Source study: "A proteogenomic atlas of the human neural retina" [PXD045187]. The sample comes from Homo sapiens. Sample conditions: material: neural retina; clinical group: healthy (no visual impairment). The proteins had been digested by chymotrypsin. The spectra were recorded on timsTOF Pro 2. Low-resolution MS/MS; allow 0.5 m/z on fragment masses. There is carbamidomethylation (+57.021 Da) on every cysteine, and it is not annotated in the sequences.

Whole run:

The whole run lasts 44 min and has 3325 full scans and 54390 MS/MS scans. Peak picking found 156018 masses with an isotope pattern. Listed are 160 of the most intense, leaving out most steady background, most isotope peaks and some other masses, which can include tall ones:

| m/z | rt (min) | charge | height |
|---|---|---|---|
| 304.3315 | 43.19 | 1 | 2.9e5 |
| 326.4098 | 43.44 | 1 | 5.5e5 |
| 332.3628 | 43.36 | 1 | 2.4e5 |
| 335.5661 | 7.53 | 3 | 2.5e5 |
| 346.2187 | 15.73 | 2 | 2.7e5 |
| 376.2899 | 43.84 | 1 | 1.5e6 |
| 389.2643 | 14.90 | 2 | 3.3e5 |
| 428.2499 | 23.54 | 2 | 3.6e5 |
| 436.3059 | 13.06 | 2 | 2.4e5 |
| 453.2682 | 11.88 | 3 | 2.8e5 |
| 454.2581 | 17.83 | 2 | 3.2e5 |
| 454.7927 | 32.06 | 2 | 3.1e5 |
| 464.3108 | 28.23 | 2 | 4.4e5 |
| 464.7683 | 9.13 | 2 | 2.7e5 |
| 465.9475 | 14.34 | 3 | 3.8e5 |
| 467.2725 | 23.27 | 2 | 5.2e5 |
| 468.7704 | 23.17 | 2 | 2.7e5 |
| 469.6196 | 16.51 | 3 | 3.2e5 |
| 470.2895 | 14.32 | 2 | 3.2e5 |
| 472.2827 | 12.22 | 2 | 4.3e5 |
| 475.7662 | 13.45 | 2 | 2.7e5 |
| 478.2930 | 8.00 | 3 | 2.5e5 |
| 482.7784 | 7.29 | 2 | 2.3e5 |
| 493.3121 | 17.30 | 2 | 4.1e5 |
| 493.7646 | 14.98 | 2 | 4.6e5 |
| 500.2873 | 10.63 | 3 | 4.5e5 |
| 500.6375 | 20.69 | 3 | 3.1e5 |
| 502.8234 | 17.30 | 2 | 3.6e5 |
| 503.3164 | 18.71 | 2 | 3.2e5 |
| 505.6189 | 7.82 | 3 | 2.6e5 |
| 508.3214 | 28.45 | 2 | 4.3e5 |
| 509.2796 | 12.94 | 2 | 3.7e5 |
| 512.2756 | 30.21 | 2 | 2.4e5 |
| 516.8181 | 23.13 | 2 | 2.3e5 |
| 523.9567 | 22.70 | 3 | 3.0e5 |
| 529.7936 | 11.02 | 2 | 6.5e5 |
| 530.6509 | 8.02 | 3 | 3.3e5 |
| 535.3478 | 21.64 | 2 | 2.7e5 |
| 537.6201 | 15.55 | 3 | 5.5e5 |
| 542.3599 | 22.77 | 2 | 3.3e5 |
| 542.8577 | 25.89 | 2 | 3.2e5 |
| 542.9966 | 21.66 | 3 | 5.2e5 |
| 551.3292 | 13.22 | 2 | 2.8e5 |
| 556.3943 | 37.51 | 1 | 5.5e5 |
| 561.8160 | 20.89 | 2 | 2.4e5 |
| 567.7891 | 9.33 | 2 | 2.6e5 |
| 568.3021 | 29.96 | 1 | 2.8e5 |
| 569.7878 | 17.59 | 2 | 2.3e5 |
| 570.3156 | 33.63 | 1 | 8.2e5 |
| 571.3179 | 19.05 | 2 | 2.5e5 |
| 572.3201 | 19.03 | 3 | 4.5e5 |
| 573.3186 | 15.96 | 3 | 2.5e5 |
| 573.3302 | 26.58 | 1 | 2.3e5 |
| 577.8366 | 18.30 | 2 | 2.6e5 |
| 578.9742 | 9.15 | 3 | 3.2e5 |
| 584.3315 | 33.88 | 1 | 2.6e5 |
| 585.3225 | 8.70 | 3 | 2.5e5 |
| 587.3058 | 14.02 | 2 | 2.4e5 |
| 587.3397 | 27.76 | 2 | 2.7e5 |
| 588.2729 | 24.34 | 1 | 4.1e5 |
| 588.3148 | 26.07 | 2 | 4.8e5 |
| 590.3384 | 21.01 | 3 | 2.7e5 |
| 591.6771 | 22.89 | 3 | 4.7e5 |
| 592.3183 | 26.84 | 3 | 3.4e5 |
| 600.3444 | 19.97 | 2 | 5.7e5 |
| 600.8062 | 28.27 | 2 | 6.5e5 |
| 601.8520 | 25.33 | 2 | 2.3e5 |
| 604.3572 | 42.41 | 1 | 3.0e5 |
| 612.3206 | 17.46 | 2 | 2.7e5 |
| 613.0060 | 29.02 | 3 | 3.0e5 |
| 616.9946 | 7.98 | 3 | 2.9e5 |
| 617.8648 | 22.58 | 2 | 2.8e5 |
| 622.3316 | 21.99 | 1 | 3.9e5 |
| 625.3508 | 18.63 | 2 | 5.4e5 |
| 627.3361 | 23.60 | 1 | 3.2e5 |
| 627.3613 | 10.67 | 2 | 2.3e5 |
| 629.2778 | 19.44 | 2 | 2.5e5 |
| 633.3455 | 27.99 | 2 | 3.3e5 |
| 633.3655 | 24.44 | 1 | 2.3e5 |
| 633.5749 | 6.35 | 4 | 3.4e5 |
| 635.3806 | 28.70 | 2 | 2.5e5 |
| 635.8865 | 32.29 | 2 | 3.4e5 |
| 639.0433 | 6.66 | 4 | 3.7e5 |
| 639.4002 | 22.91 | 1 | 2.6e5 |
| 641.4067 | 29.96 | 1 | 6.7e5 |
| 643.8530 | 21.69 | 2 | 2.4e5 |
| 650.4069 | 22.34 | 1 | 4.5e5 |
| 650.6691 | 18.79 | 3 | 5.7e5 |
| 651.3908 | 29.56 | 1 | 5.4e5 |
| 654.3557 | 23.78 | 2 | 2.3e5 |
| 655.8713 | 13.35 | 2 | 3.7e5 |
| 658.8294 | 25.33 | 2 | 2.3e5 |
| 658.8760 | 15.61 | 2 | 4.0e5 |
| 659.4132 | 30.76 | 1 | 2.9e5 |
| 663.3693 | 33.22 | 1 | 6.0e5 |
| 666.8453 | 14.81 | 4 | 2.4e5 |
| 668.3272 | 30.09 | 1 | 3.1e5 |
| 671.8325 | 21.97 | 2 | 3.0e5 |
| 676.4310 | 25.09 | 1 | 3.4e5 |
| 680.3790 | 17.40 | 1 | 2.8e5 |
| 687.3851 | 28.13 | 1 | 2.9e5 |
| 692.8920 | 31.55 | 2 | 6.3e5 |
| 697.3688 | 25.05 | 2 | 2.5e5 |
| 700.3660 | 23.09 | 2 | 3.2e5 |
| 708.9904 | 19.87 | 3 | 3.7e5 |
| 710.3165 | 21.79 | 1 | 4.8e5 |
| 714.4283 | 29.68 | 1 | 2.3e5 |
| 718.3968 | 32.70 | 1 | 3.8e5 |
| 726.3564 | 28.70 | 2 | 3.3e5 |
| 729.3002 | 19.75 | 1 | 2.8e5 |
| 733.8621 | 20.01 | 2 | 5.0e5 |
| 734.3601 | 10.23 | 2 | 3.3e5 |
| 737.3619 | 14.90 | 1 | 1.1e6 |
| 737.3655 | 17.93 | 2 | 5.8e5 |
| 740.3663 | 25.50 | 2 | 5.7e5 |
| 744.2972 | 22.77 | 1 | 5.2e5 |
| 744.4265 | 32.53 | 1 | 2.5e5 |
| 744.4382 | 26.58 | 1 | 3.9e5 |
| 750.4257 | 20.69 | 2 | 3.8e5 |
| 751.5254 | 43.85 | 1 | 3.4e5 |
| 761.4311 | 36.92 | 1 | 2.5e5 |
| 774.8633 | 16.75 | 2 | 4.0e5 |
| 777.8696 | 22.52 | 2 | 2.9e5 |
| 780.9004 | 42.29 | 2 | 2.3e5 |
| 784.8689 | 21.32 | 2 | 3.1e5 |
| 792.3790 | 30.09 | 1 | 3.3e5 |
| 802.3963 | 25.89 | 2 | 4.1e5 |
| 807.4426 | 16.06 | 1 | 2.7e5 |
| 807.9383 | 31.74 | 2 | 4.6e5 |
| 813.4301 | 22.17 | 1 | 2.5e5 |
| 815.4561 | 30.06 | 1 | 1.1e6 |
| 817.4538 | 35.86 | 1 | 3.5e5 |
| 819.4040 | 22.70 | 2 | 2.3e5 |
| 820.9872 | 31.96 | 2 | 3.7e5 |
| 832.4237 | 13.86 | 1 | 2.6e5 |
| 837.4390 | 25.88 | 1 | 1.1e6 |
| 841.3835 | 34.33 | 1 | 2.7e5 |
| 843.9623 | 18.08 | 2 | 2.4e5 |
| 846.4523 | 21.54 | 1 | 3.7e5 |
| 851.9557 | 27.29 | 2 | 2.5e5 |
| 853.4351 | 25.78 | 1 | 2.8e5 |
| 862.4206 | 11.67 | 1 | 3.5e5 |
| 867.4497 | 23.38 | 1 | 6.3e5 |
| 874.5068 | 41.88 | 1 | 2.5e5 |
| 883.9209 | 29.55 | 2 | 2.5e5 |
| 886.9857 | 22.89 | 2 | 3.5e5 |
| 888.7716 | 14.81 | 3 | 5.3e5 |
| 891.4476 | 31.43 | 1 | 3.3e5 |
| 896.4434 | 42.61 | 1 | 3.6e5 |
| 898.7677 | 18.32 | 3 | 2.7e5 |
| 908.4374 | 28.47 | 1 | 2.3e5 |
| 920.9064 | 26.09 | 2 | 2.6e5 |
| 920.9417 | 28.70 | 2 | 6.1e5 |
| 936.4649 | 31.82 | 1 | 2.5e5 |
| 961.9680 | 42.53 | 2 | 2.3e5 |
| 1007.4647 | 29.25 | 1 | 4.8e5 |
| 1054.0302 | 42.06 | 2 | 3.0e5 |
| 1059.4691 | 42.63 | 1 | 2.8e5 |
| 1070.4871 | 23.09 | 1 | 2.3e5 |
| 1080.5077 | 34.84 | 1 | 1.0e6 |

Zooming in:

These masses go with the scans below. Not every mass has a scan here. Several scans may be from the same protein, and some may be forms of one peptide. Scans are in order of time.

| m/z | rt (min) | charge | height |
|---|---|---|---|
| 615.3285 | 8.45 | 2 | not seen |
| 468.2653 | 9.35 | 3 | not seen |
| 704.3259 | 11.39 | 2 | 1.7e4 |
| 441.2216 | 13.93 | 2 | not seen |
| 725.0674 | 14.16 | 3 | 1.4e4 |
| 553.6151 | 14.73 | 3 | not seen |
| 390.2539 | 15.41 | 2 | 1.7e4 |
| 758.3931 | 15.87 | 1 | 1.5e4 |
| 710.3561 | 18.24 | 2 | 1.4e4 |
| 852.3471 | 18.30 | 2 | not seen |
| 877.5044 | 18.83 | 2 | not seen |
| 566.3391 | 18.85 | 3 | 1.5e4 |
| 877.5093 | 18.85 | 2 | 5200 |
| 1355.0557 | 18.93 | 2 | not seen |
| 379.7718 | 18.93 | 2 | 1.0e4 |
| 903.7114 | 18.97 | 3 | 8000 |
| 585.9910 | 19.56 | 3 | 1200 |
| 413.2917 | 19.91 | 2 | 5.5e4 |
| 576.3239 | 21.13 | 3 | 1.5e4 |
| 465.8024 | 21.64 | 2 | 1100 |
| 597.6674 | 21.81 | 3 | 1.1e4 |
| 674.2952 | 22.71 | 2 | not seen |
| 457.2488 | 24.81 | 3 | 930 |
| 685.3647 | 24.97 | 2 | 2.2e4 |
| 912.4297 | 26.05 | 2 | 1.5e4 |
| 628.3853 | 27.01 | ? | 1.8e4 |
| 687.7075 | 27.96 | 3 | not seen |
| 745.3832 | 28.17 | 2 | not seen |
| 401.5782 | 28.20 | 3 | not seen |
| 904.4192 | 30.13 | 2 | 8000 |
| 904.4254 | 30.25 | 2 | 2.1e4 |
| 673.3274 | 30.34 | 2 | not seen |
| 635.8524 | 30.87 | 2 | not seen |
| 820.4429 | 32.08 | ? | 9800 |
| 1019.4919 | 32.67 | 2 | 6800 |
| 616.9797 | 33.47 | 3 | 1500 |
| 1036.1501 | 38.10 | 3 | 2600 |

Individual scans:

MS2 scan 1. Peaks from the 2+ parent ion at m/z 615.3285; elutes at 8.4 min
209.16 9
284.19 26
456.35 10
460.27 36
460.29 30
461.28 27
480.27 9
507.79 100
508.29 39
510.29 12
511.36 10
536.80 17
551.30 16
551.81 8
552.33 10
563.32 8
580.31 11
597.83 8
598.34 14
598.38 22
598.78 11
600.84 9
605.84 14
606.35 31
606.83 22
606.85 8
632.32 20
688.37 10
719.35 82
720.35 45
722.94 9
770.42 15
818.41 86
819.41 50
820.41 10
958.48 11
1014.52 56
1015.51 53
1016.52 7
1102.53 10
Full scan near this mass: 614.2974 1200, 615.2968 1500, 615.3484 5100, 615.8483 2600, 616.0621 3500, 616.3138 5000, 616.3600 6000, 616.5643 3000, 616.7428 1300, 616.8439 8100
Assigned peaks: y4 = 460.27; y10^2 = 507.79; b5 = 511.36; y11^2 = 551.30; b6-18 = 580.31; b6 = 598.38; prec-18^2 = 606.35; y6 = 632.32; y7 = 719.35; y7 iso1 = 720.35; b8 = 770.42; y8 = 818.41; y8 iso1 = 819.41; b10 = 958.48; y10 = 1014.52
Ranking:
1. KSPVVSGDTSPR (prob. 99%)

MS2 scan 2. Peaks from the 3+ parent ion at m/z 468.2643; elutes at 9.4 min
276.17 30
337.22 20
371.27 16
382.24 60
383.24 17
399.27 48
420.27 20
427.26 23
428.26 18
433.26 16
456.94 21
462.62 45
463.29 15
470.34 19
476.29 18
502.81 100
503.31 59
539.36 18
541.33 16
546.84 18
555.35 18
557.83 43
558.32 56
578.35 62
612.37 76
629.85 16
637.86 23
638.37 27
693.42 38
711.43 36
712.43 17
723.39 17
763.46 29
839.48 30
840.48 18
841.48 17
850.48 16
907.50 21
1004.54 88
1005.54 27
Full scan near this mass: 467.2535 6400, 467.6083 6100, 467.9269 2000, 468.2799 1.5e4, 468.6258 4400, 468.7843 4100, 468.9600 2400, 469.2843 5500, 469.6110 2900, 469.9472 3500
Assigned peaks: y2-18 or b9^3 = 276.17; a4 = 371.27; y7^2 = 382.24; b4 = 399.27; prec-18^3 = 462.62; y10^2 = 502.81; b12^2 = 555.35; y5 = 578.35; y13^2 = 637.86; y7 = 763.46; y8 = 850.48; y9 = 907.50; y10 = 1004.54; y10 iso1 = 1005.54
Ranking:
1. KAAQPGSGKGKVQF (prob. 99%)

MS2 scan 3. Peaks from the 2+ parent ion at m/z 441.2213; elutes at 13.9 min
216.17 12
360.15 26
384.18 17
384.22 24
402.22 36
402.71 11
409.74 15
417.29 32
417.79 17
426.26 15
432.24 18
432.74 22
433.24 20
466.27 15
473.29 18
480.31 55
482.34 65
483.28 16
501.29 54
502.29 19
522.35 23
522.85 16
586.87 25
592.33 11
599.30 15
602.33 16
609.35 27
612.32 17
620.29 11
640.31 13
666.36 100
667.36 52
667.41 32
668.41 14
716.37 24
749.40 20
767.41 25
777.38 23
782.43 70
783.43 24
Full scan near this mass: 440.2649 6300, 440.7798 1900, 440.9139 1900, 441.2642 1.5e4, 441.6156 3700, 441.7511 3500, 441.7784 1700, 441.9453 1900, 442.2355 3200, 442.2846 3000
Assigned peaks: b2 = 216.17; b4-18 or y7^2 = 384.18; b4 = 402.22; prec-18^2 = 432.24; y4 = 480.31; y5-17 = 592.33; b6-18 = 599.30; y5 = 609.35; y6 = 666.36; y6 iso1 = 667.36; b7 = 716.37; y7-18 = 749.40; y7 = 767.41
Ranking:
1. NTGESKVF (prob. 98%)

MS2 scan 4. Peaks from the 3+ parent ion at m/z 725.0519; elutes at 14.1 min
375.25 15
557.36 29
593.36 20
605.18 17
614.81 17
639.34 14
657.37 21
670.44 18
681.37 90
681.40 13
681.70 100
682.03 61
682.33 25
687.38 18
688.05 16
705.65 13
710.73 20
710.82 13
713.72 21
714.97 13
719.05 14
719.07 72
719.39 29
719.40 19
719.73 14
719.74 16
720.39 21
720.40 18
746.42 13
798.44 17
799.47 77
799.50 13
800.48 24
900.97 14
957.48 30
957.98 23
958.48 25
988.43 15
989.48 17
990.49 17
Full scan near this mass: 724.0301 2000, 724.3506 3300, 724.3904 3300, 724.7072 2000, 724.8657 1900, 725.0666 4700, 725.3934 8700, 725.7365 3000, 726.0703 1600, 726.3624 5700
Assigned peaks: y3 = 375.25; b5 = 557.36; b11^2 = 657.37; b6 = 670.44; b18^3 = 681.70; y12^2 = 688.05; prec-18^3 = 719.07; y7 = 746.42; b7 = 799.47; b17^2 = 957.48; y9 = 989.48
Ranking:
1. RIISSIEQKEENKGGEDKL (prob. 90%)

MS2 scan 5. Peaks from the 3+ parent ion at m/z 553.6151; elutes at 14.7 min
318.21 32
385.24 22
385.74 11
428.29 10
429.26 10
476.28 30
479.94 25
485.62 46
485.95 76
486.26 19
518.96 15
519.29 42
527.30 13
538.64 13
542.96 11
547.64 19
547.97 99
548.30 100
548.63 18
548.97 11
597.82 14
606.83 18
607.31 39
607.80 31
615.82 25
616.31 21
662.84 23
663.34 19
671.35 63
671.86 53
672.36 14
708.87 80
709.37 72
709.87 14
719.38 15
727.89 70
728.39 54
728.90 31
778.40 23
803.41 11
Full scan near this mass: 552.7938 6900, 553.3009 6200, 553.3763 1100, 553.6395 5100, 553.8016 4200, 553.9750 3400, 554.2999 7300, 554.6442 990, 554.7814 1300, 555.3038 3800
Assigned peaks: y2 = 318.21; b7^2 = 385.24; b4 = 428.29; b9^2 = 486.26; y8^2 = 519.29; b11^2 = 607.31; y10^2 = 616.31; b12^2 = 671.35; y12^2 = 708.87; b13^2 = 727.89; y6 = 803.41
Ranking:
1. NKGKHGFSDNQKLW (prob. 99%)

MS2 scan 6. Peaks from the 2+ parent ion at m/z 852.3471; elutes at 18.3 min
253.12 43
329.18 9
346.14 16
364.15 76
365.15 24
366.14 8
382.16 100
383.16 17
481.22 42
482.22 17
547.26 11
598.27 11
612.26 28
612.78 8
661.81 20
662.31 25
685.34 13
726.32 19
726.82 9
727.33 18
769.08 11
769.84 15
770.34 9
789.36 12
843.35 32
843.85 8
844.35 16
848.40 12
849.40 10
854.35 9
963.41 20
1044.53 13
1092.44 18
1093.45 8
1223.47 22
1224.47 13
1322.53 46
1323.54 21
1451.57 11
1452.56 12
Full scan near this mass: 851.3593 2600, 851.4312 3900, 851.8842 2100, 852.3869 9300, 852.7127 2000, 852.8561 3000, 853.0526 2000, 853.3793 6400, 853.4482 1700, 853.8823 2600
Assigned peaks: y2 = 253.12; b3 = 329.18; y3-18 = 364.15; y3-18 iso1 = 365.15; y3 = 382.16; y4 = 481.22; y4 iso1 = 482.22; y5 = 612.26; b11^2 = 661.81; b6 = 685.34; b12^2 = 726.32; b13^2 = 769.84; prec-18^2 = 843.35; b7 = 848.40; b8 = 963.41; b9 = 1092.44; b9 iso1 = 1093.45; b10 = 1223.47; b10 iso1 = 1224.47; b11 = 1322.53; b11 iso1 = 1323.54; b12 = 1451.57; b12 iso1 = 1452.56
Ranking:
1. AEQAERYDEMVESM(ox) (prob. 99%)

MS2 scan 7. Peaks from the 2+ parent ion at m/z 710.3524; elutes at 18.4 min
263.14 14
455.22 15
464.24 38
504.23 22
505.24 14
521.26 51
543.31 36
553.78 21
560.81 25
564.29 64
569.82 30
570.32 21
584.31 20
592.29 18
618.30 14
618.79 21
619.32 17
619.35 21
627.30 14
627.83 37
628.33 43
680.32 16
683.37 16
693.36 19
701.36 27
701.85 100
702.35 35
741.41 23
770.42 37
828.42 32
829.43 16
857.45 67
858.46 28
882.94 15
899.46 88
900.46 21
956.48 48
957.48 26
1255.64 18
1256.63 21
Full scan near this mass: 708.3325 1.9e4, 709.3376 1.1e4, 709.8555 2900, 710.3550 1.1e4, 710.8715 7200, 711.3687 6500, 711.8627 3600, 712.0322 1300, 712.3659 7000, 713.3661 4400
Assigned peaks: y4 = 464.24; y5-17 = 504.23; y5 = 521.26; b5 = 543.31; b12^2 = 584.31; y6 = 592.29; b13^2 = 627.83; prec-18^2 = 701.36; b7 = 741.41; b8 = 828.42; b8 iso1 = 829.43; b9 = 899.46; b9 iso1 = 900.46; b10 = 956.48; b10 iso1 = 957.48
Ranking:
1. IGRDTPTSAGPNSF (prob. 90%)

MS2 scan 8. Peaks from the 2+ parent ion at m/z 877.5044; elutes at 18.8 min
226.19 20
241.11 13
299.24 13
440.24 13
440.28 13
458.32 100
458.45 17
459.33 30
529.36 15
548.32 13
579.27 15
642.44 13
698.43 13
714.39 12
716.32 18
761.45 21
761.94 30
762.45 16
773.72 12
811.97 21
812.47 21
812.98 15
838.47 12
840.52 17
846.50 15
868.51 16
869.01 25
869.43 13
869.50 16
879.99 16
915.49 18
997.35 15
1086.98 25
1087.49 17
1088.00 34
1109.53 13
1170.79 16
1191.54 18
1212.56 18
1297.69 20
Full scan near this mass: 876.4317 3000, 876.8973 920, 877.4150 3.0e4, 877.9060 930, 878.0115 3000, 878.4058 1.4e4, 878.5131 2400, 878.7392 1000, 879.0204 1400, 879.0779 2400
Assigned peaks: b5-17 = 440.24; y4 = 458.32; y5 = 529.36; y6 = 642.44; b7 = 714.39; y14^2 = 761.94; b16^2 = 811.97; y8 = 840.52; prec-18^2 = 868.51; y12 = 1297.69
Ranking:
1. GSSKPKETVPTLAPKTL (prob. 99%)

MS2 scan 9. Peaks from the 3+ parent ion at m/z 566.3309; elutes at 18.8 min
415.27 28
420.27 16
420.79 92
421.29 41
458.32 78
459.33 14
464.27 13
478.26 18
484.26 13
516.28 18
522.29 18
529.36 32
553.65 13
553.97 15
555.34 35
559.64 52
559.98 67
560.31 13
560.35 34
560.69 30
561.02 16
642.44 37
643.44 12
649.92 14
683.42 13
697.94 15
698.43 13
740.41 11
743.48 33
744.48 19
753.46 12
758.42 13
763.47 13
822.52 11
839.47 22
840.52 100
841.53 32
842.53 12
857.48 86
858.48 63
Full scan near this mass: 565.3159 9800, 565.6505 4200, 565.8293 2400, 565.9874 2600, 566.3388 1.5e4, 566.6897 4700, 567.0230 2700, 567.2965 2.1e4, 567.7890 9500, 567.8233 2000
Against scan 8, this peptide measures about 57.02 Da lighter. The peaks in common include scan 8's y4, y5, y6 and y8.
Assigned peaks: y8^2 = 420.79; y4 = 458.32; y4 iso1 = 459.33; b9^2 = 478.26; y5 = 529.36; prec-18^3 = 560.35; y6 = 642.44; y6 iso1 = 643.44; y13^2 = 697.94; b7-18 = 740.41; y7 = 743.48; y7 iso1 = 744.48; b7 = 758.42; b8-18 = 839.47; y8 = 840.52; y8 iso1 = 841.53; b8 = 857.48
Ranking:
1. SSKPKETVPTLAPKTL (prob. 90%)

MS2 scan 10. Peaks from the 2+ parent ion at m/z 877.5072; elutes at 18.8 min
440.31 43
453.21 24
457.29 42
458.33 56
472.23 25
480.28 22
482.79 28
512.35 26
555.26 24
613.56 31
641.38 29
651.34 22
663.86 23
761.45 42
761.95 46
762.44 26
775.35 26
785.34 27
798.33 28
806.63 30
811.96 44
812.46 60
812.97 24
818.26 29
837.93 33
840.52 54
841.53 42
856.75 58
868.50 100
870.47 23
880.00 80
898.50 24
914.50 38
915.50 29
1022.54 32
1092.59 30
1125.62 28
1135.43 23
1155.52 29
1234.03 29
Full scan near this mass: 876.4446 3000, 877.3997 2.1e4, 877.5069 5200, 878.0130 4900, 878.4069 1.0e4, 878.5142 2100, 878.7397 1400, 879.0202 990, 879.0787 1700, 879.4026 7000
Same precursor as scan 8 and at about the same time. Recurring here: that scan's b16^2, y4 and y8.
Assigned peaks: b5-17 or y4-18 = 440.31; b5 = 457.29; y4 = 458.33; b12^2 = 613.56; b8-17 = 798.33; b16^2 = 811.96; y8 = 840.52; prec-18^2 = 868.50; b9 = 914.50
Ranking:
1. GSSKPKETVPTLAPKTL (prob. 90%)

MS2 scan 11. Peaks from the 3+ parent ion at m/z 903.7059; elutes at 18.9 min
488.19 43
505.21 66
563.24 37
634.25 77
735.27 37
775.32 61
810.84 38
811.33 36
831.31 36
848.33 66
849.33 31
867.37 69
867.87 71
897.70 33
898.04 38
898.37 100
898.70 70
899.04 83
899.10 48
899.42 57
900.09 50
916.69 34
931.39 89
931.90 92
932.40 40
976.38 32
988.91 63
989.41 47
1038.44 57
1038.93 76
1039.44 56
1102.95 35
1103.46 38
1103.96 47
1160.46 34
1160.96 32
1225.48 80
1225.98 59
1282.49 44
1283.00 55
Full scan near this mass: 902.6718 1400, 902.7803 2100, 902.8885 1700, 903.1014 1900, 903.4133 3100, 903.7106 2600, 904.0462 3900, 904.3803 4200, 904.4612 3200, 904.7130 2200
Assigned peaks: y4 = 505.21; b5 = 563.24; y5 = 634.25; b7 = 735.27; b14^2 = 775.32; b15^2 = 810.84; y7 = 848.33; y7 iso1 = 849.33; b16^2 = 867.37; prec-18^3 = 898.04; b17^2 = 931.39; y8 = 976.38; b18^2 = 988.91; b19^2 = 1038.93; b20^2 = 1103.46; y10 or b21^2 = 1160.46; b22^2 = 1225.48; b23^2 = 1282.49
Ranking:
1. TSDMQGDGEEQNKEALQDVEDENQ (prob. 90%)

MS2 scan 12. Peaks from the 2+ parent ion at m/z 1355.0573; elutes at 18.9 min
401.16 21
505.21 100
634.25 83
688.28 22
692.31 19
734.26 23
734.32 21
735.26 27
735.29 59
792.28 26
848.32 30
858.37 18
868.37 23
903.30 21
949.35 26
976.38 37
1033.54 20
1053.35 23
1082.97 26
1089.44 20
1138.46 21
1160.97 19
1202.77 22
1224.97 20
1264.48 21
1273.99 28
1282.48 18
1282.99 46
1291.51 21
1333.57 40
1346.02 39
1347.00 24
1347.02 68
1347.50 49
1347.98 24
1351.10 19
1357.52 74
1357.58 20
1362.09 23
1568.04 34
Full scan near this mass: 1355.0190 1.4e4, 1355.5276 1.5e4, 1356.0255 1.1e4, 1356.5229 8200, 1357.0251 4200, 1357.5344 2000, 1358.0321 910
Same neutral mass as scan 11, at another charge and at about the same time. The peaks in common include that scan's b7, y4, y5, y7 and y8.
Assigned peaks: y4 = 505.21; y5 = 634.25; b7 = 735.29; b8 = 792.28; y7 = 848.32; b9-18 = 903.30; y8 = 976.38; y9 = 1089.44; y20^2 = 1138.46; b22^2 = 1224.97; a12 = 1264.48; prec-18^2 = 1346.02; prec-17^2 = 1347.02
Ranking:
1. TSDMQGDGEEQNKEALQDVEDENQ (prob. 90%)

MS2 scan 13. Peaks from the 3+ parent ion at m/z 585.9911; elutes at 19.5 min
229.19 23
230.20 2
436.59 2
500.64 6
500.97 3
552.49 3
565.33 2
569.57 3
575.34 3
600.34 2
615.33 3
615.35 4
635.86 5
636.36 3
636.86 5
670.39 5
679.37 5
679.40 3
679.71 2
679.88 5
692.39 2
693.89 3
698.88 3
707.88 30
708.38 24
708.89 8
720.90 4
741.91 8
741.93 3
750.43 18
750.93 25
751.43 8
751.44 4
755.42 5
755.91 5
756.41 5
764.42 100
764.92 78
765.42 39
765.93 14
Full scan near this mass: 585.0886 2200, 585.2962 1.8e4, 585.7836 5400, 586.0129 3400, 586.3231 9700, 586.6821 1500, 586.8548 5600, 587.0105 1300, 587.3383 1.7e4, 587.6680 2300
Assigned peaks: y2 = 229.19; b11^2 = 600.34; b5 = 615.35; b12^2 = 635.86; b13^2 = 679.37; b14^2 = 707.88; b15^2 = 764.42
Ranking:
1. RTLEDGKKEAAASGLPL (prob. 90%)

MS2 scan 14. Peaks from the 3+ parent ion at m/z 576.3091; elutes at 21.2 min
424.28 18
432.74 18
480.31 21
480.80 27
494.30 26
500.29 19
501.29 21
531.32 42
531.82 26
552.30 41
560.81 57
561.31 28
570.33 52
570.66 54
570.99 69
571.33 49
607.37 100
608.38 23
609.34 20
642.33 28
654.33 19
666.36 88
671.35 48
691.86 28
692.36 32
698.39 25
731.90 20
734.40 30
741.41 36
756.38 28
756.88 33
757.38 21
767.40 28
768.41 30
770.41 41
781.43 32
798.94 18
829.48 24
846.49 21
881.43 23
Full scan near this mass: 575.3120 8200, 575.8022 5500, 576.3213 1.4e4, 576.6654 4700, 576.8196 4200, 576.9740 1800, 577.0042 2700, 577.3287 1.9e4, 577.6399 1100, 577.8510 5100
Relative to scan 3, this peptide measures about 845.48 Da heavier. Shared peaks include that scan's y4, y6 and y7.
Assigned peaks: y4 = 480.31; b9^2 = 480.80; b4 = 494.30; b10^2 = 531.32; y11^2 = 560.81; prec-18^3 = 570.66; b5 = 607.37; b5 iso1 = 608.38; y6 = 666.36; b14^2 = 731.90; y7 = 767.40; b15^2 = 781.43; b8 = 846.49; y8 = 881.43
Ranking:
1. DKHLIPAANTGESKVF (prob. 99%)

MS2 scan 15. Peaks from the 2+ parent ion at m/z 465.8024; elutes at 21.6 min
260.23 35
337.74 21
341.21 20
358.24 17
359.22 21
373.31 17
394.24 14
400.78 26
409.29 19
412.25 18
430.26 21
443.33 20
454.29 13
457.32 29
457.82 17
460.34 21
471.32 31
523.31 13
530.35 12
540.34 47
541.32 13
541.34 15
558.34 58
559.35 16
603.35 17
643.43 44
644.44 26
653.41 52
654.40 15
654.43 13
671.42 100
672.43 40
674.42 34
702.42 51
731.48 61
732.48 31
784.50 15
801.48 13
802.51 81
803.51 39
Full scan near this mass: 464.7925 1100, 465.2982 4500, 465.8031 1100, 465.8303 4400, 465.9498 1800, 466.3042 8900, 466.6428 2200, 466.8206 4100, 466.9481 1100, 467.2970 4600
Assigned peaks: y2 = 260.23; b4-17 = 341.21; b4 = 358.24; y3 = 373.31; y4-17 or a5 = 443.33; b5-17 = 454.29; y4 = 460.34; b5 = 471.32; a6 = 530.35; b6-18 = 540.34; b6 = 558.34; b6 iso1 = 559.35; y6 = 644.44; b7-18 = 653.41; b7 = 671.42; b7 iso1 = 672.43; y7 = 731.48; y7 iso1 = 732.48; y8-18 = 784.50; y8 = 802.51; y8 iso1 = 803.51
Ranking:
1. KASAISIKL (prob. 98%)

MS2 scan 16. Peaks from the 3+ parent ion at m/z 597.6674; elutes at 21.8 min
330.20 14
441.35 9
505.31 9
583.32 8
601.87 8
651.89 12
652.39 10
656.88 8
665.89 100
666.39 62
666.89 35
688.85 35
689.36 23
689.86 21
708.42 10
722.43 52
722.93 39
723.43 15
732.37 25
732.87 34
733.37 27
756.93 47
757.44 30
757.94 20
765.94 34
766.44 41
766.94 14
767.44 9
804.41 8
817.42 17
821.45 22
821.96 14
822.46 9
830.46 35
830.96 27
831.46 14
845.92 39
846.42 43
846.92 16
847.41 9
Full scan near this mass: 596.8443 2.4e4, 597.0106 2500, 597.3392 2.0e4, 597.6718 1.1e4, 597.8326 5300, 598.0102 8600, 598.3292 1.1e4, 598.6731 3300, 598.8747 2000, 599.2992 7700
Assigned peaks: y3-18 = 330.20; b4 = 441.35; b12-18^2 = 656.88; b12^2 = 665.89; b13^2 = 722.43; b14^2 = 765.94; b15-18^2 = 821.45; b15^2 = 830.46
Ranking:
1. KALKPKFAESTEISEL (prob. 90%)

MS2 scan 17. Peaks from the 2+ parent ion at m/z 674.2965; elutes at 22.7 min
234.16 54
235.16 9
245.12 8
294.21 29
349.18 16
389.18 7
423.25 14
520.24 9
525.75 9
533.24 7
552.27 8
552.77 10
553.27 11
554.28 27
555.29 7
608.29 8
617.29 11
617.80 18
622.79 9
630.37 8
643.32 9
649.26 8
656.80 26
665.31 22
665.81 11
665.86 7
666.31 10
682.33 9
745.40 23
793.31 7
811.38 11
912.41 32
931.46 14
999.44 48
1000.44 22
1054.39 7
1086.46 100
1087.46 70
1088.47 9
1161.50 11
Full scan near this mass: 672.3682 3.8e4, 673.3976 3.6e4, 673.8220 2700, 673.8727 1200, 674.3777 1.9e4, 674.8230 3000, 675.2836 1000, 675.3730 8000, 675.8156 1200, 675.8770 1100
Assigned peaks: a2 = 234.16; b2-17 = 245.12; y2 = 294.21; b3 = 349.18; y3 = 423.25; b5-17 = 520.24; y4 = 554.28; y4 iso1 = 555.29; y10-18^2 = 608.29; y10^2 = 617.29; b6-17 = 649.26; y5 = 682.33; y6-18 = 793.31; y6 = 811.38; y7 = 912.41; y8 = 999.44; y8 iso1 = 1000.44; b9 = 1054.39; y9 = 1086.46; y9 iso1 = 1087.46
Ranking:
1. NFSSTEQMEKF (prob. 99%)

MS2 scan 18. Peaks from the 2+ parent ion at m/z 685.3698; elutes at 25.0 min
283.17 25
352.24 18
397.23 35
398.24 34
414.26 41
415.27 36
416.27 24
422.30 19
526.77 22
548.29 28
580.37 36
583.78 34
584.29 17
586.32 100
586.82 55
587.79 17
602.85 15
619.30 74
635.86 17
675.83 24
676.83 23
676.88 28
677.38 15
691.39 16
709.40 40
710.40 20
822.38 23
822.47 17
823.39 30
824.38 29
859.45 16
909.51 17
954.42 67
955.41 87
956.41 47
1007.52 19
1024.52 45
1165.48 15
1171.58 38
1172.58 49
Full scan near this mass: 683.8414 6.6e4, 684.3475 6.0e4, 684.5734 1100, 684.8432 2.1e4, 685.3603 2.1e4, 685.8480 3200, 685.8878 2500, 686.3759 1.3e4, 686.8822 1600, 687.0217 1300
Assigned peaks: y3 = 422.30; b5 = 548.29; y5 = 580.37; y10^2 = 586.32; b11^2 = 602.85; y11^2 = 635.86; y6-18 = 691.39; y6 = 709.40; y6 iso1 = 710.40; y7 = 822.38; b8-18 = 859.45; y8 = 909.51; y9-17 = 1007.52; y9 = 1024.52; y10 = 1171.58
Ranking:
1. VVFDSIESAKKF (prob. 99%)

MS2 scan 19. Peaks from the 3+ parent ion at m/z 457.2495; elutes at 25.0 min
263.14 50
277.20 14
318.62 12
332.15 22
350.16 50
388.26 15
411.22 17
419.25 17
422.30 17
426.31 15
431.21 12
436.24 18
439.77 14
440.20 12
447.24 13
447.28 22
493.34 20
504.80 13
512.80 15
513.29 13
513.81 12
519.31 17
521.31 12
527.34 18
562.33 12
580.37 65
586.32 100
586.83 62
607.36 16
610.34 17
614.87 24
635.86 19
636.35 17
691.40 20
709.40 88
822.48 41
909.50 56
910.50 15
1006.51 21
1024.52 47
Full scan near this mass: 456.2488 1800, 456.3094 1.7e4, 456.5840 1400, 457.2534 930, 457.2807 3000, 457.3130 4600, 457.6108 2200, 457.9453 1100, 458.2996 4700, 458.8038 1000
Same neutral mass as scan 18, in a different charge state and at about the same time. Shared peaks include that scan's y3, y5, y6, y7, y8, y9, y10^2 and y11^2.
Assigned peaks: y2-17 = 277.20; y3 = 422.30; y4 = 493.34; y9^2 = 512.80; y5-18 = 562.33; y5 = 580.37; y10^2 = 586.32; y11^2 = 635.86; y6-18 = 691.40; y6 = 709.40; y7 = 822.48; y8 = 909.50; y8 iso1 = 910.50; y9-18 = 1006.51; y9 = 1024.52
Ranking:
1. VVFDSIESAKKF (prob. 99%)

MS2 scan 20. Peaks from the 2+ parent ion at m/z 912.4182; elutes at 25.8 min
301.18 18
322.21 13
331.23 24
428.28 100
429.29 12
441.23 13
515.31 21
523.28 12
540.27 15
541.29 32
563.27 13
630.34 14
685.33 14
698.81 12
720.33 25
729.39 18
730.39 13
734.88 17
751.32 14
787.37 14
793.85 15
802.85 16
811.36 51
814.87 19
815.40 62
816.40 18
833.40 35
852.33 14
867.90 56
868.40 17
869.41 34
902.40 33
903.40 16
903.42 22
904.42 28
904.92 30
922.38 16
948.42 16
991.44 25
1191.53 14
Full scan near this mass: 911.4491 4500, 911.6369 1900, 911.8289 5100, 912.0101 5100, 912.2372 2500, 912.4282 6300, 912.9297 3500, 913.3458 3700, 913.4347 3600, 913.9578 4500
Assigned peaks: b3 = 301.18; y3 = 331.23; y4 = 428.28; y4 iso1 = 429.29; y5 = 515.31; y6 = 630.34; b8 = 720.33; y7 = 729.39; b9-18 = 815.40; b9 = 833.40; b10 = 948.42; y9 = 991.44; y11 = 1191.53
Ranking:
1. SNVSSTGSIDM(ox)VDSPQLA (prob. 99%)

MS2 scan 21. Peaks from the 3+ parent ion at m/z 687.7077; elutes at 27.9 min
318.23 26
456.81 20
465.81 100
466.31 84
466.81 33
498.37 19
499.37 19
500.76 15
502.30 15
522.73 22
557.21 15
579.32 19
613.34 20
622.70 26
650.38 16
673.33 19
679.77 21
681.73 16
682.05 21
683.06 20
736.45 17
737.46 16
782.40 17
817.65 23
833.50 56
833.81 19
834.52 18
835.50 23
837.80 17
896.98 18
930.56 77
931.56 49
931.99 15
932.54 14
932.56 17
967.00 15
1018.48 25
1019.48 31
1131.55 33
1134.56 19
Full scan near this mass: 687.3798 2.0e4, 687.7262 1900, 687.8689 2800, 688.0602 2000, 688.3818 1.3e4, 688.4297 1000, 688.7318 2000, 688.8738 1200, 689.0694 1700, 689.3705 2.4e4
Assigned peaks: y5^2 = 318.23; y8^2 = 465.81; y4 = 498.37; b10-18^2 = 500.76; prec-18^3 = 682.05; y6 = 736.45; b15^2 = 782.40; y7 = 833.50; y8 = 930.56; y17^2 = 931.99; y18^2 = 967.00; b10 = 1018.48; b11 = 1131.55
Ranking:
1. KAASDIAMTELPPTHPIRL (prob. 90%)

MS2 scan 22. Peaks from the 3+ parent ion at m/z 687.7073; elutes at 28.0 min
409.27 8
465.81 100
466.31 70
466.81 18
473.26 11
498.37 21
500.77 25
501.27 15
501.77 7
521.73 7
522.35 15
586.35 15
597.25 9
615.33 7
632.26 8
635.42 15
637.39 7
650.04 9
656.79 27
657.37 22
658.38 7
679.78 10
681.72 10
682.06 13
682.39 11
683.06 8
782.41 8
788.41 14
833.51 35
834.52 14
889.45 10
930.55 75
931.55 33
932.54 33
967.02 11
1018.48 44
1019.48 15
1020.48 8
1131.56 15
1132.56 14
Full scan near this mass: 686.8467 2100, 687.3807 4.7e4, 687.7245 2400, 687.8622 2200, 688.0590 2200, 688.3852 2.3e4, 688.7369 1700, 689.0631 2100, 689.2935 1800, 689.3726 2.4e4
The same precursor as scan 21 and at about the same time. Shared peaks include scan 21's b10, b11, b15^2, y4, y7, y8, y8^2 and y18^2.
Assigned peaks: y8^2 = 465.81; b5 = 473.26; y4 = 498.37; b10-18^2 = 500.77; y9^2 = 522.35; b6 = 586.35; y5 = 635.42; y11^2 = 637.39; b7 = 657.37; b7 iso1 = 658.38; prec-18^3 = 682.06; b15^2 = 782.41; b8 = 788.41; y7 = 833.51; y7 iso1 = 834.52; b9 = 889.45; y8 = 930.55; y18^2 = 967.02; b10 = 1018.48; b10 iso1 = 1019.48; b11 = 1131.56
Ranking:
1. KAASDIAMTELPPTHPIRL (prob. 99%)

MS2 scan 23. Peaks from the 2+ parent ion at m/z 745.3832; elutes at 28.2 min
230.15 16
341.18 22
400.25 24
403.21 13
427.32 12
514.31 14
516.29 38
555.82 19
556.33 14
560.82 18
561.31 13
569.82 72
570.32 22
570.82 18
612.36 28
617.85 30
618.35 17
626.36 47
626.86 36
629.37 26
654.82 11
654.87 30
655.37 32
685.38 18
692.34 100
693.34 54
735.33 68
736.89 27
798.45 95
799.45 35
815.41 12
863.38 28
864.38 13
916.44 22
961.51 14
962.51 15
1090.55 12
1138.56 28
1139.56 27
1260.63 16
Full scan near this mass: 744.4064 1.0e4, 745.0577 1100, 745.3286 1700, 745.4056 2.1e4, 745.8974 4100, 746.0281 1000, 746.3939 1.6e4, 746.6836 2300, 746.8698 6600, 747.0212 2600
Assigned peaks: b2 = 230.15; b4 = 400.25; b10^2 = 569.82; b11^2 = 626.36; b12^2 = 654.87; b6 = 685.38; y6 = 692.34; y6 iso1 = 693.34; b7 = 798.45; b7 iso1 = 799.45; y8 = 961.51; y9 = 1090.55; b10 = 1138.56; y11 = 1260.63
Ranking:
1. TQGLERIPDQLGY (prob. 99%)

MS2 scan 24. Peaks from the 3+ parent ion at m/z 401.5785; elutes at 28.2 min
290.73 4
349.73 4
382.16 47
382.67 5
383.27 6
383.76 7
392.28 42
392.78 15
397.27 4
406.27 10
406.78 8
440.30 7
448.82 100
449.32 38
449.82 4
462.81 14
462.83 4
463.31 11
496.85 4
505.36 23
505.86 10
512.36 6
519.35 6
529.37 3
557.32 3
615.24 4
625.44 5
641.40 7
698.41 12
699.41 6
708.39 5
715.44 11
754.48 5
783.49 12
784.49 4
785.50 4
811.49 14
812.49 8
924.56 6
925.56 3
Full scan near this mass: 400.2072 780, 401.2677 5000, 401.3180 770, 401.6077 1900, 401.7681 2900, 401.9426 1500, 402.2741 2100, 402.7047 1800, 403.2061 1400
Assigned peaks: b7^2 = 349.73; y3 = 392.28; b8-18^2 = 397.27; b8^2 = 406.27; b9^2 = 462.81; y4 = 505.36; b5 = 512.36; b10^2 = 519.35; b6 = 641.40; b7 = 698.41; b7 iso1 = 699.41; a8 = 783.49; b8 = 811.49; b8 iso1 = 812.49; b9 = 924.56; b9 iso1 = 925.56
Ranking:
1. VRGAKEGIILF (prob. 99%)

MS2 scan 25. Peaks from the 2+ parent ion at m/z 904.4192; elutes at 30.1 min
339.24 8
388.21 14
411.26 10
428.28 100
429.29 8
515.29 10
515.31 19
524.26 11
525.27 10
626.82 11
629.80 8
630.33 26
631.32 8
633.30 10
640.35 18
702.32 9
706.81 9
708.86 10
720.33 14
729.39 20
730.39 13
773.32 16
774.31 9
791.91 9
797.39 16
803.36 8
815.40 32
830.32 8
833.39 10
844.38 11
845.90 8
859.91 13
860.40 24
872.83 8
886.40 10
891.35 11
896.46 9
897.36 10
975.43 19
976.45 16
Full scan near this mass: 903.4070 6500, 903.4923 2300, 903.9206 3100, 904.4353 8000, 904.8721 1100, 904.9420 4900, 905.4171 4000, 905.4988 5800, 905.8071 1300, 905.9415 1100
Relative to scan 20, this peptide measures about 16.00 Da lighter. Recurring here: that scan's b8, b9, y4, y5, y6 and y7. Shifted by that mass: that scan's y9 to 975.43.
Assigned peaks: b4 = 388.21; y4-17 = 411.26; y4 = 428.28; y4 iso1 = 429.29; y5 = 515.31; y6 = 630.33; y6 iso1 = 631.32; b7 = 633.30; b8-18 = 702.32; b8 = 720.33; y7 = 729.39; b9-18 = 815.40; b9 = 833.39; y8 = 860.40; y9 = 975.43
Ranking:
1. SNVSSTGSIDMVDSPQLA (prob. 99%)

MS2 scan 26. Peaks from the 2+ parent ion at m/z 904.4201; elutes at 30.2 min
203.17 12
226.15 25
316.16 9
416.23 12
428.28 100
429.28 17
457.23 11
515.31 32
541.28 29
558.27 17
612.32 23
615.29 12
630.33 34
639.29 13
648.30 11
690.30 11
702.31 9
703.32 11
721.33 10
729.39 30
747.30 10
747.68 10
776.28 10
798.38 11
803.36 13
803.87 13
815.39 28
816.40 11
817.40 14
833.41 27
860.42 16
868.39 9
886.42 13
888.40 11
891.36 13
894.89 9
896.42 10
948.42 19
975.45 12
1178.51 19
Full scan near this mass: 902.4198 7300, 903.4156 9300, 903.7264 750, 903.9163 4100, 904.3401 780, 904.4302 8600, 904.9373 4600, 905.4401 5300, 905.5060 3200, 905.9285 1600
Same precursor as scan 25 and at about the same time. The peaks in common include scan 25's b9, y4, y5, y6, y7, y8 and y9.
Assigned peaks: y2 = 203.17; y4 = 428.28; y4 iso1 = 429.28; b5-18 = 457.23; y5 = 515.31; b6-18 = 558.27; y6-18 = 612.32; b7-18 = 615.29; y6 = 630.33; b8-18 = 702.31; b8-17 = 703.32; y7 = 729.39; b9-18 = 815.39; b9 = 833.41; y8 = 860.42; b10 = 948.42; y9 = 975.45; b12 = 1178.51
Ranking:
1. SNVSSTGSIDMVDSPQLA (prob. 90%)

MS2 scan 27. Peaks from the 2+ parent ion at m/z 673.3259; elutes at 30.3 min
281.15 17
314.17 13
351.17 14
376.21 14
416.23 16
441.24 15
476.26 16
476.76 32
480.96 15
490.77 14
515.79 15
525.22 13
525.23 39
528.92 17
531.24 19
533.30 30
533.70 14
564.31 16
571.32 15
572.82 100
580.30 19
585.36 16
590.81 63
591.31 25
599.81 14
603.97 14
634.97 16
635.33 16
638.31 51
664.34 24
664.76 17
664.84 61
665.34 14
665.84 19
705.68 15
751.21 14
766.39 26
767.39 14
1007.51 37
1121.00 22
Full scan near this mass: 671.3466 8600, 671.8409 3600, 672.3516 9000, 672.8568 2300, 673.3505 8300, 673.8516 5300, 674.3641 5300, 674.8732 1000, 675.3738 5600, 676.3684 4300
Assigned peaks: y2 = 281.15; y3-18 = 376.21; b8^2 = 476.76; b5 = 525.23; b9^2 = 533.30; y9^2 = 572.82; y4 = 580.30; b10^2 = 590.81; b6 = 638.31; prec-18^2 = 664.34; b7 = 766.39; b7 iso1 = 767.39; y8 = 1007.51
Ranking:
1. SNHGEIKWIDF (prob. 99%)

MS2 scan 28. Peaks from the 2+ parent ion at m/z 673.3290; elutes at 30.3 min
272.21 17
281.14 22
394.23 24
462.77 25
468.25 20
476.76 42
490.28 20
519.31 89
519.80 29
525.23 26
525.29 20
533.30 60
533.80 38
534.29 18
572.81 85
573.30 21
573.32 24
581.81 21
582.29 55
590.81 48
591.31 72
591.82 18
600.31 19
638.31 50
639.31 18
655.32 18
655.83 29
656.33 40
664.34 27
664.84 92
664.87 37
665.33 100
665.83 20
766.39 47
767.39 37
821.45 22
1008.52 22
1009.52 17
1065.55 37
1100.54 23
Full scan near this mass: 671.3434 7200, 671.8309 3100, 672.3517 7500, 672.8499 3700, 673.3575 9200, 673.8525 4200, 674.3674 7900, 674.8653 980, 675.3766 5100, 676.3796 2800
The same precursor as scan 27 and at about the same time. Recurring here: that scan's b5, b6, b7, b8^2, b9^2, b10^2, y2 and y9^2.
Assigned peaks: y2 = 281.14; y3 = 394.23; b8^2 = 476.76; b5 = 525.23; b9^2 = 533.30; y9^2 = 572.81; b10^2 = 590.81; b6 = 638.31; b6 iso1 = 639.31; prec-18^2 = 664.34; b7 = 766.39; y6 = 821.45; b9 = 1065.55
Ranking:
1. SNHGEIKWIDF (prob. 99%)

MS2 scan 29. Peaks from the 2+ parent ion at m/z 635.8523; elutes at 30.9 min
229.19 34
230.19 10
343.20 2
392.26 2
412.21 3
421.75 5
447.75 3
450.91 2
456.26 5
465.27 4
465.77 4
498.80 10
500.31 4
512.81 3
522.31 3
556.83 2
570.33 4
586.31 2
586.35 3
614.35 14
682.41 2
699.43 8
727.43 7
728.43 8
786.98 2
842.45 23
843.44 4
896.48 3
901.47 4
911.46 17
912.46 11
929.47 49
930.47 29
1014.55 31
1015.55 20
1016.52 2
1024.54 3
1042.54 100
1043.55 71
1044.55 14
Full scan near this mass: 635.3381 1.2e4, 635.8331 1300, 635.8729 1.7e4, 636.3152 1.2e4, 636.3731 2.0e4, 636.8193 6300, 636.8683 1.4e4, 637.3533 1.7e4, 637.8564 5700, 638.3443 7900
Assigned peaks: none made
Ranking: no peptide assigned

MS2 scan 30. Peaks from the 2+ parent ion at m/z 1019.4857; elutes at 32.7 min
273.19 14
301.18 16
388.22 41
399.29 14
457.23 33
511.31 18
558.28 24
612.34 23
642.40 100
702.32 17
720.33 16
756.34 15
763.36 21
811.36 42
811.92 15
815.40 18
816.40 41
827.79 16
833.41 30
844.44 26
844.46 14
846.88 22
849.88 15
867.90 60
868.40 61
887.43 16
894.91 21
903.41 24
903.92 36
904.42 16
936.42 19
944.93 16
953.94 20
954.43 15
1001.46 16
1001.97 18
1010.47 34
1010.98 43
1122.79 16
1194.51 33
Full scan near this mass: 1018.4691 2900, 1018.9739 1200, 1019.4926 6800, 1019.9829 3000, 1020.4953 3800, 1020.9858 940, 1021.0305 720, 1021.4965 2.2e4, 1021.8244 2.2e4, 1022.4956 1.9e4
Against scan 20, this peptide measures about 214.13 Da heavier. Shared peaks include scan 20's b3, b8 and b9. Shifted by that mass: that scan's y4 to 642.40 (y6 here), y6 to 844.44 (y8 here).
Assigned peaks: a3 = 273.19; b3 = 301.18; b4 = 388.22; y4-18 = 399.29; b5-18 = 457.23; b6-18 = 558.28; y6 = 642.40; b8-18 = 702.32; b8 = 720.33; b9-18 = 815.40; b9-17 = 816.40; b9 = 833.41; y8 = 844.44; prec-18^2 = 1010.98; b12 = 1194.51
Ranking:
1. SNVSSTGSIDM(ox)VDSPQLATL (prob. 90%)

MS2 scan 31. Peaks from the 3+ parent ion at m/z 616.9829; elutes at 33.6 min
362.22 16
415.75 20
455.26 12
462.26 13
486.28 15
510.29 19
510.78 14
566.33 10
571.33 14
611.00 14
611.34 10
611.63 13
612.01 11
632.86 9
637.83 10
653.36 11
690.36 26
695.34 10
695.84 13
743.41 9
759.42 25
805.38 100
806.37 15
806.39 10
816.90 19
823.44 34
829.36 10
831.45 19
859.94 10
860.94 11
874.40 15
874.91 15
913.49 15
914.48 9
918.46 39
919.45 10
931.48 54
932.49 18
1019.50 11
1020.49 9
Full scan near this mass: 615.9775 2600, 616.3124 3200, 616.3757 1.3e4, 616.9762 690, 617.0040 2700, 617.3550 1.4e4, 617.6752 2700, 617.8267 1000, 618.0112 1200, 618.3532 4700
Assigned peaks: b8^2 = 415.75; y3 = 462.26; y8^2 = 510.29; b11-18^2 = 571.33; prec-18^3 = 611.00; b12^2 = 637.83; y5 = 690.36; b7 = 759.42; y6 = 805.38; y6 iso1 = 806.37; b9-18 = 913.49; b9-18 iso1 = 914.48; y7 = 918.46; y7 iso1 = 919.45; b9 = 931.48; b9 iso1 = 932.49; y8 = 1019.50
Ranking:
1. IKGFPTDATLDDIKEW (prob. 99%)

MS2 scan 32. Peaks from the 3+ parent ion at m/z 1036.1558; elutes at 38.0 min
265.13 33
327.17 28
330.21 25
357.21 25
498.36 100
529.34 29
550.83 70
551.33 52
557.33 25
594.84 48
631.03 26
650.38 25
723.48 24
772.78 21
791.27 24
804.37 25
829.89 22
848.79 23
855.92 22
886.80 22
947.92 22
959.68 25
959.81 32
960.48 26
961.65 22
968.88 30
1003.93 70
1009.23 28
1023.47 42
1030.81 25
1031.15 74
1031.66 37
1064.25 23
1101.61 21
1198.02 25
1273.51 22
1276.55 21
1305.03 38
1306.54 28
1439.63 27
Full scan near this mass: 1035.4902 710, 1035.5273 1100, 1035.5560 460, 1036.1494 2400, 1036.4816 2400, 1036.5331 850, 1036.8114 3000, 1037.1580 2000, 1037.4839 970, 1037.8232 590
Assigned peaks: b3 = 330.21; y4 = 498.36; a5 = 529.34; y10^2 = 550.83; b5 = 557.33; b15^2 = 886.80; y25^3 or y17^2 = 959.81; b17^2 = 1003.93; b23^2 = 1305.03
Ranking:
1. VMVNLEDEEEPKDEDFSPDGGYIPRIL (prob. 90%)

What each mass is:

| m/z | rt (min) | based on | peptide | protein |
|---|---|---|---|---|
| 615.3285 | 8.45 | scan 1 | KSPVVSGDTSPR | MAPT |
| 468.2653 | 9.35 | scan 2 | KAAQPGSGKGKVQF | SSB |
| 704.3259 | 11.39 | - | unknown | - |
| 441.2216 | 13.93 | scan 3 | NTGESKVF | YWHAE |
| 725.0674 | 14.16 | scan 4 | RIISSIEQKEENKGGEDKL | YWHAE |
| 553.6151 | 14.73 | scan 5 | NKGKHGFSDNQKLW | PCNP |
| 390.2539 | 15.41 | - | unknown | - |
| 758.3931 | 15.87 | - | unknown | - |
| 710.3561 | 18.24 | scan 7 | IGRDTPTSAGPNSF | PCNP |
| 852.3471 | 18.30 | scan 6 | AEQAERYDEMVESM(ox) | YWHAE |
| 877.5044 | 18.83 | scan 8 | GSSKPKETVPTLAPKTL | PCNP |
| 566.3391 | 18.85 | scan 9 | SSKPKETVPTLAPKTL | PCNP |
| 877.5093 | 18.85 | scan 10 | GSSKPKETVPTLAPKTL | PCNP |
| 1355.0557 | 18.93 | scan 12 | TSDMQGDGEEQNKEALQDVEDENQ | YWHAE |
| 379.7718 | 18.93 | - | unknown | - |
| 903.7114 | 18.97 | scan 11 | TSDMQGDGEEQNKEALQDVEDENQ | YWHAE |
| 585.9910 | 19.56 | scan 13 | RTLEDGKKEAAASGLPL | TXNDC12 |
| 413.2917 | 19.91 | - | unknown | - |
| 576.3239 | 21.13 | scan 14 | DKHLIPAANTGESKVF | YWHAE |
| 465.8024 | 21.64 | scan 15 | KASAISIKL | PCNP |
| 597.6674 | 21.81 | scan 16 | KALKPKFAESTEISEL | TXNDC12 |
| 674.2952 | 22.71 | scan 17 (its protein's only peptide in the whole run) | NFSSTEQMEKF | PDE6D (rests on one peptide) |
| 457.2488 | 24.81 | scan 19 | VVFDSIESAKKF | SSB |
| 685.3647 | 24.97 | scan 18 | VVFDSIESAKKF | SSB |
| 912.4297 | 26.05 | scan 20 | SNVSSTGSIDM(ox)VDSPQLA | MAPT |
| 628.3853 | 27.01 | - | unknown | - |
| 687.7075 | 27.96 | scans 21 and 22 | KAASDIAMTELPPTHPIRL | YWHAE |
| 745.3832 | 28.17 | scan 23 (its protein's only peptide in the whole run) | TQGLERIPDQLGY | LAMTOR4 (rests on one peptide) |
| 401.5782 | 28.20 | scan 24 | VRGAKEGIILF | SSB |
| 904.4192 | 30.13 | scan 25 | SNVSSTGSIDMVDSPQLA | MAPT |
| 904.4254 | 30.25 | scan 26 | SNVSSTGSIDMVDSPQLA | MAPT |
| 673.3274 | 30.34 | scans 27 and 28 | SNHGEIKWIDF | SSB |
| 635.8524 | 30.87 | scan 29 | unknown | - |
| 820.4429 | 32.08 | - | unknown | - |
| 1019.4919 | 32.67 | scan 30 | SNVSSTGSIDM(ox)VDSPQLATL | MAPT |
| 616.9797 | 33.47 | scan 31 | IKGFPTDATLDDIKEW | SSB |
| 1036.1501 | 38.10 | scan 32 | VMVNLEDEEEPKDEDFSPDGGYIPRIL | TXNDC12 |

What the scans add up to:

- Scans 1, 20, 25, 26 and 30: 3 peptides of Microtubule-associated protein tau (MAPT, P10636). These scans cover residues 712-723 and 726-745 of its 758 residues.
- Scans 2, 18, 19, 24, 27, 28 and 31: 5 peptides of Lupus La protein (SSB, P05455). These scans cover residues 115-130, 156-167, 254-275 and 344-357 of its 408 residues.
- Scans 3, 4, 6, 11, 12, 14, 21 and 22: 6 peptides of 14-3-3 protein epsilon (YWHAE, P62258). These scans cover residues 14-27, 61-79, 105-120, 153-171 and 232-255 of its 255 residues.
- Scans 5, 7, 8, 9, 10 and 15: 5 peptides of PEST proteolytic signal-containing nuclear protein (PCNP, Q8WW12). These scans cover residues 82-107 and 135-162 of its 178 residues.
- Scans 13, 16 and 32: 3 peptides of Thioredoxin domain-containing protein 12 (TXNDC12, O95881). These scans cover residues 41-57, 70-85 and 90-116 of its 172 residues.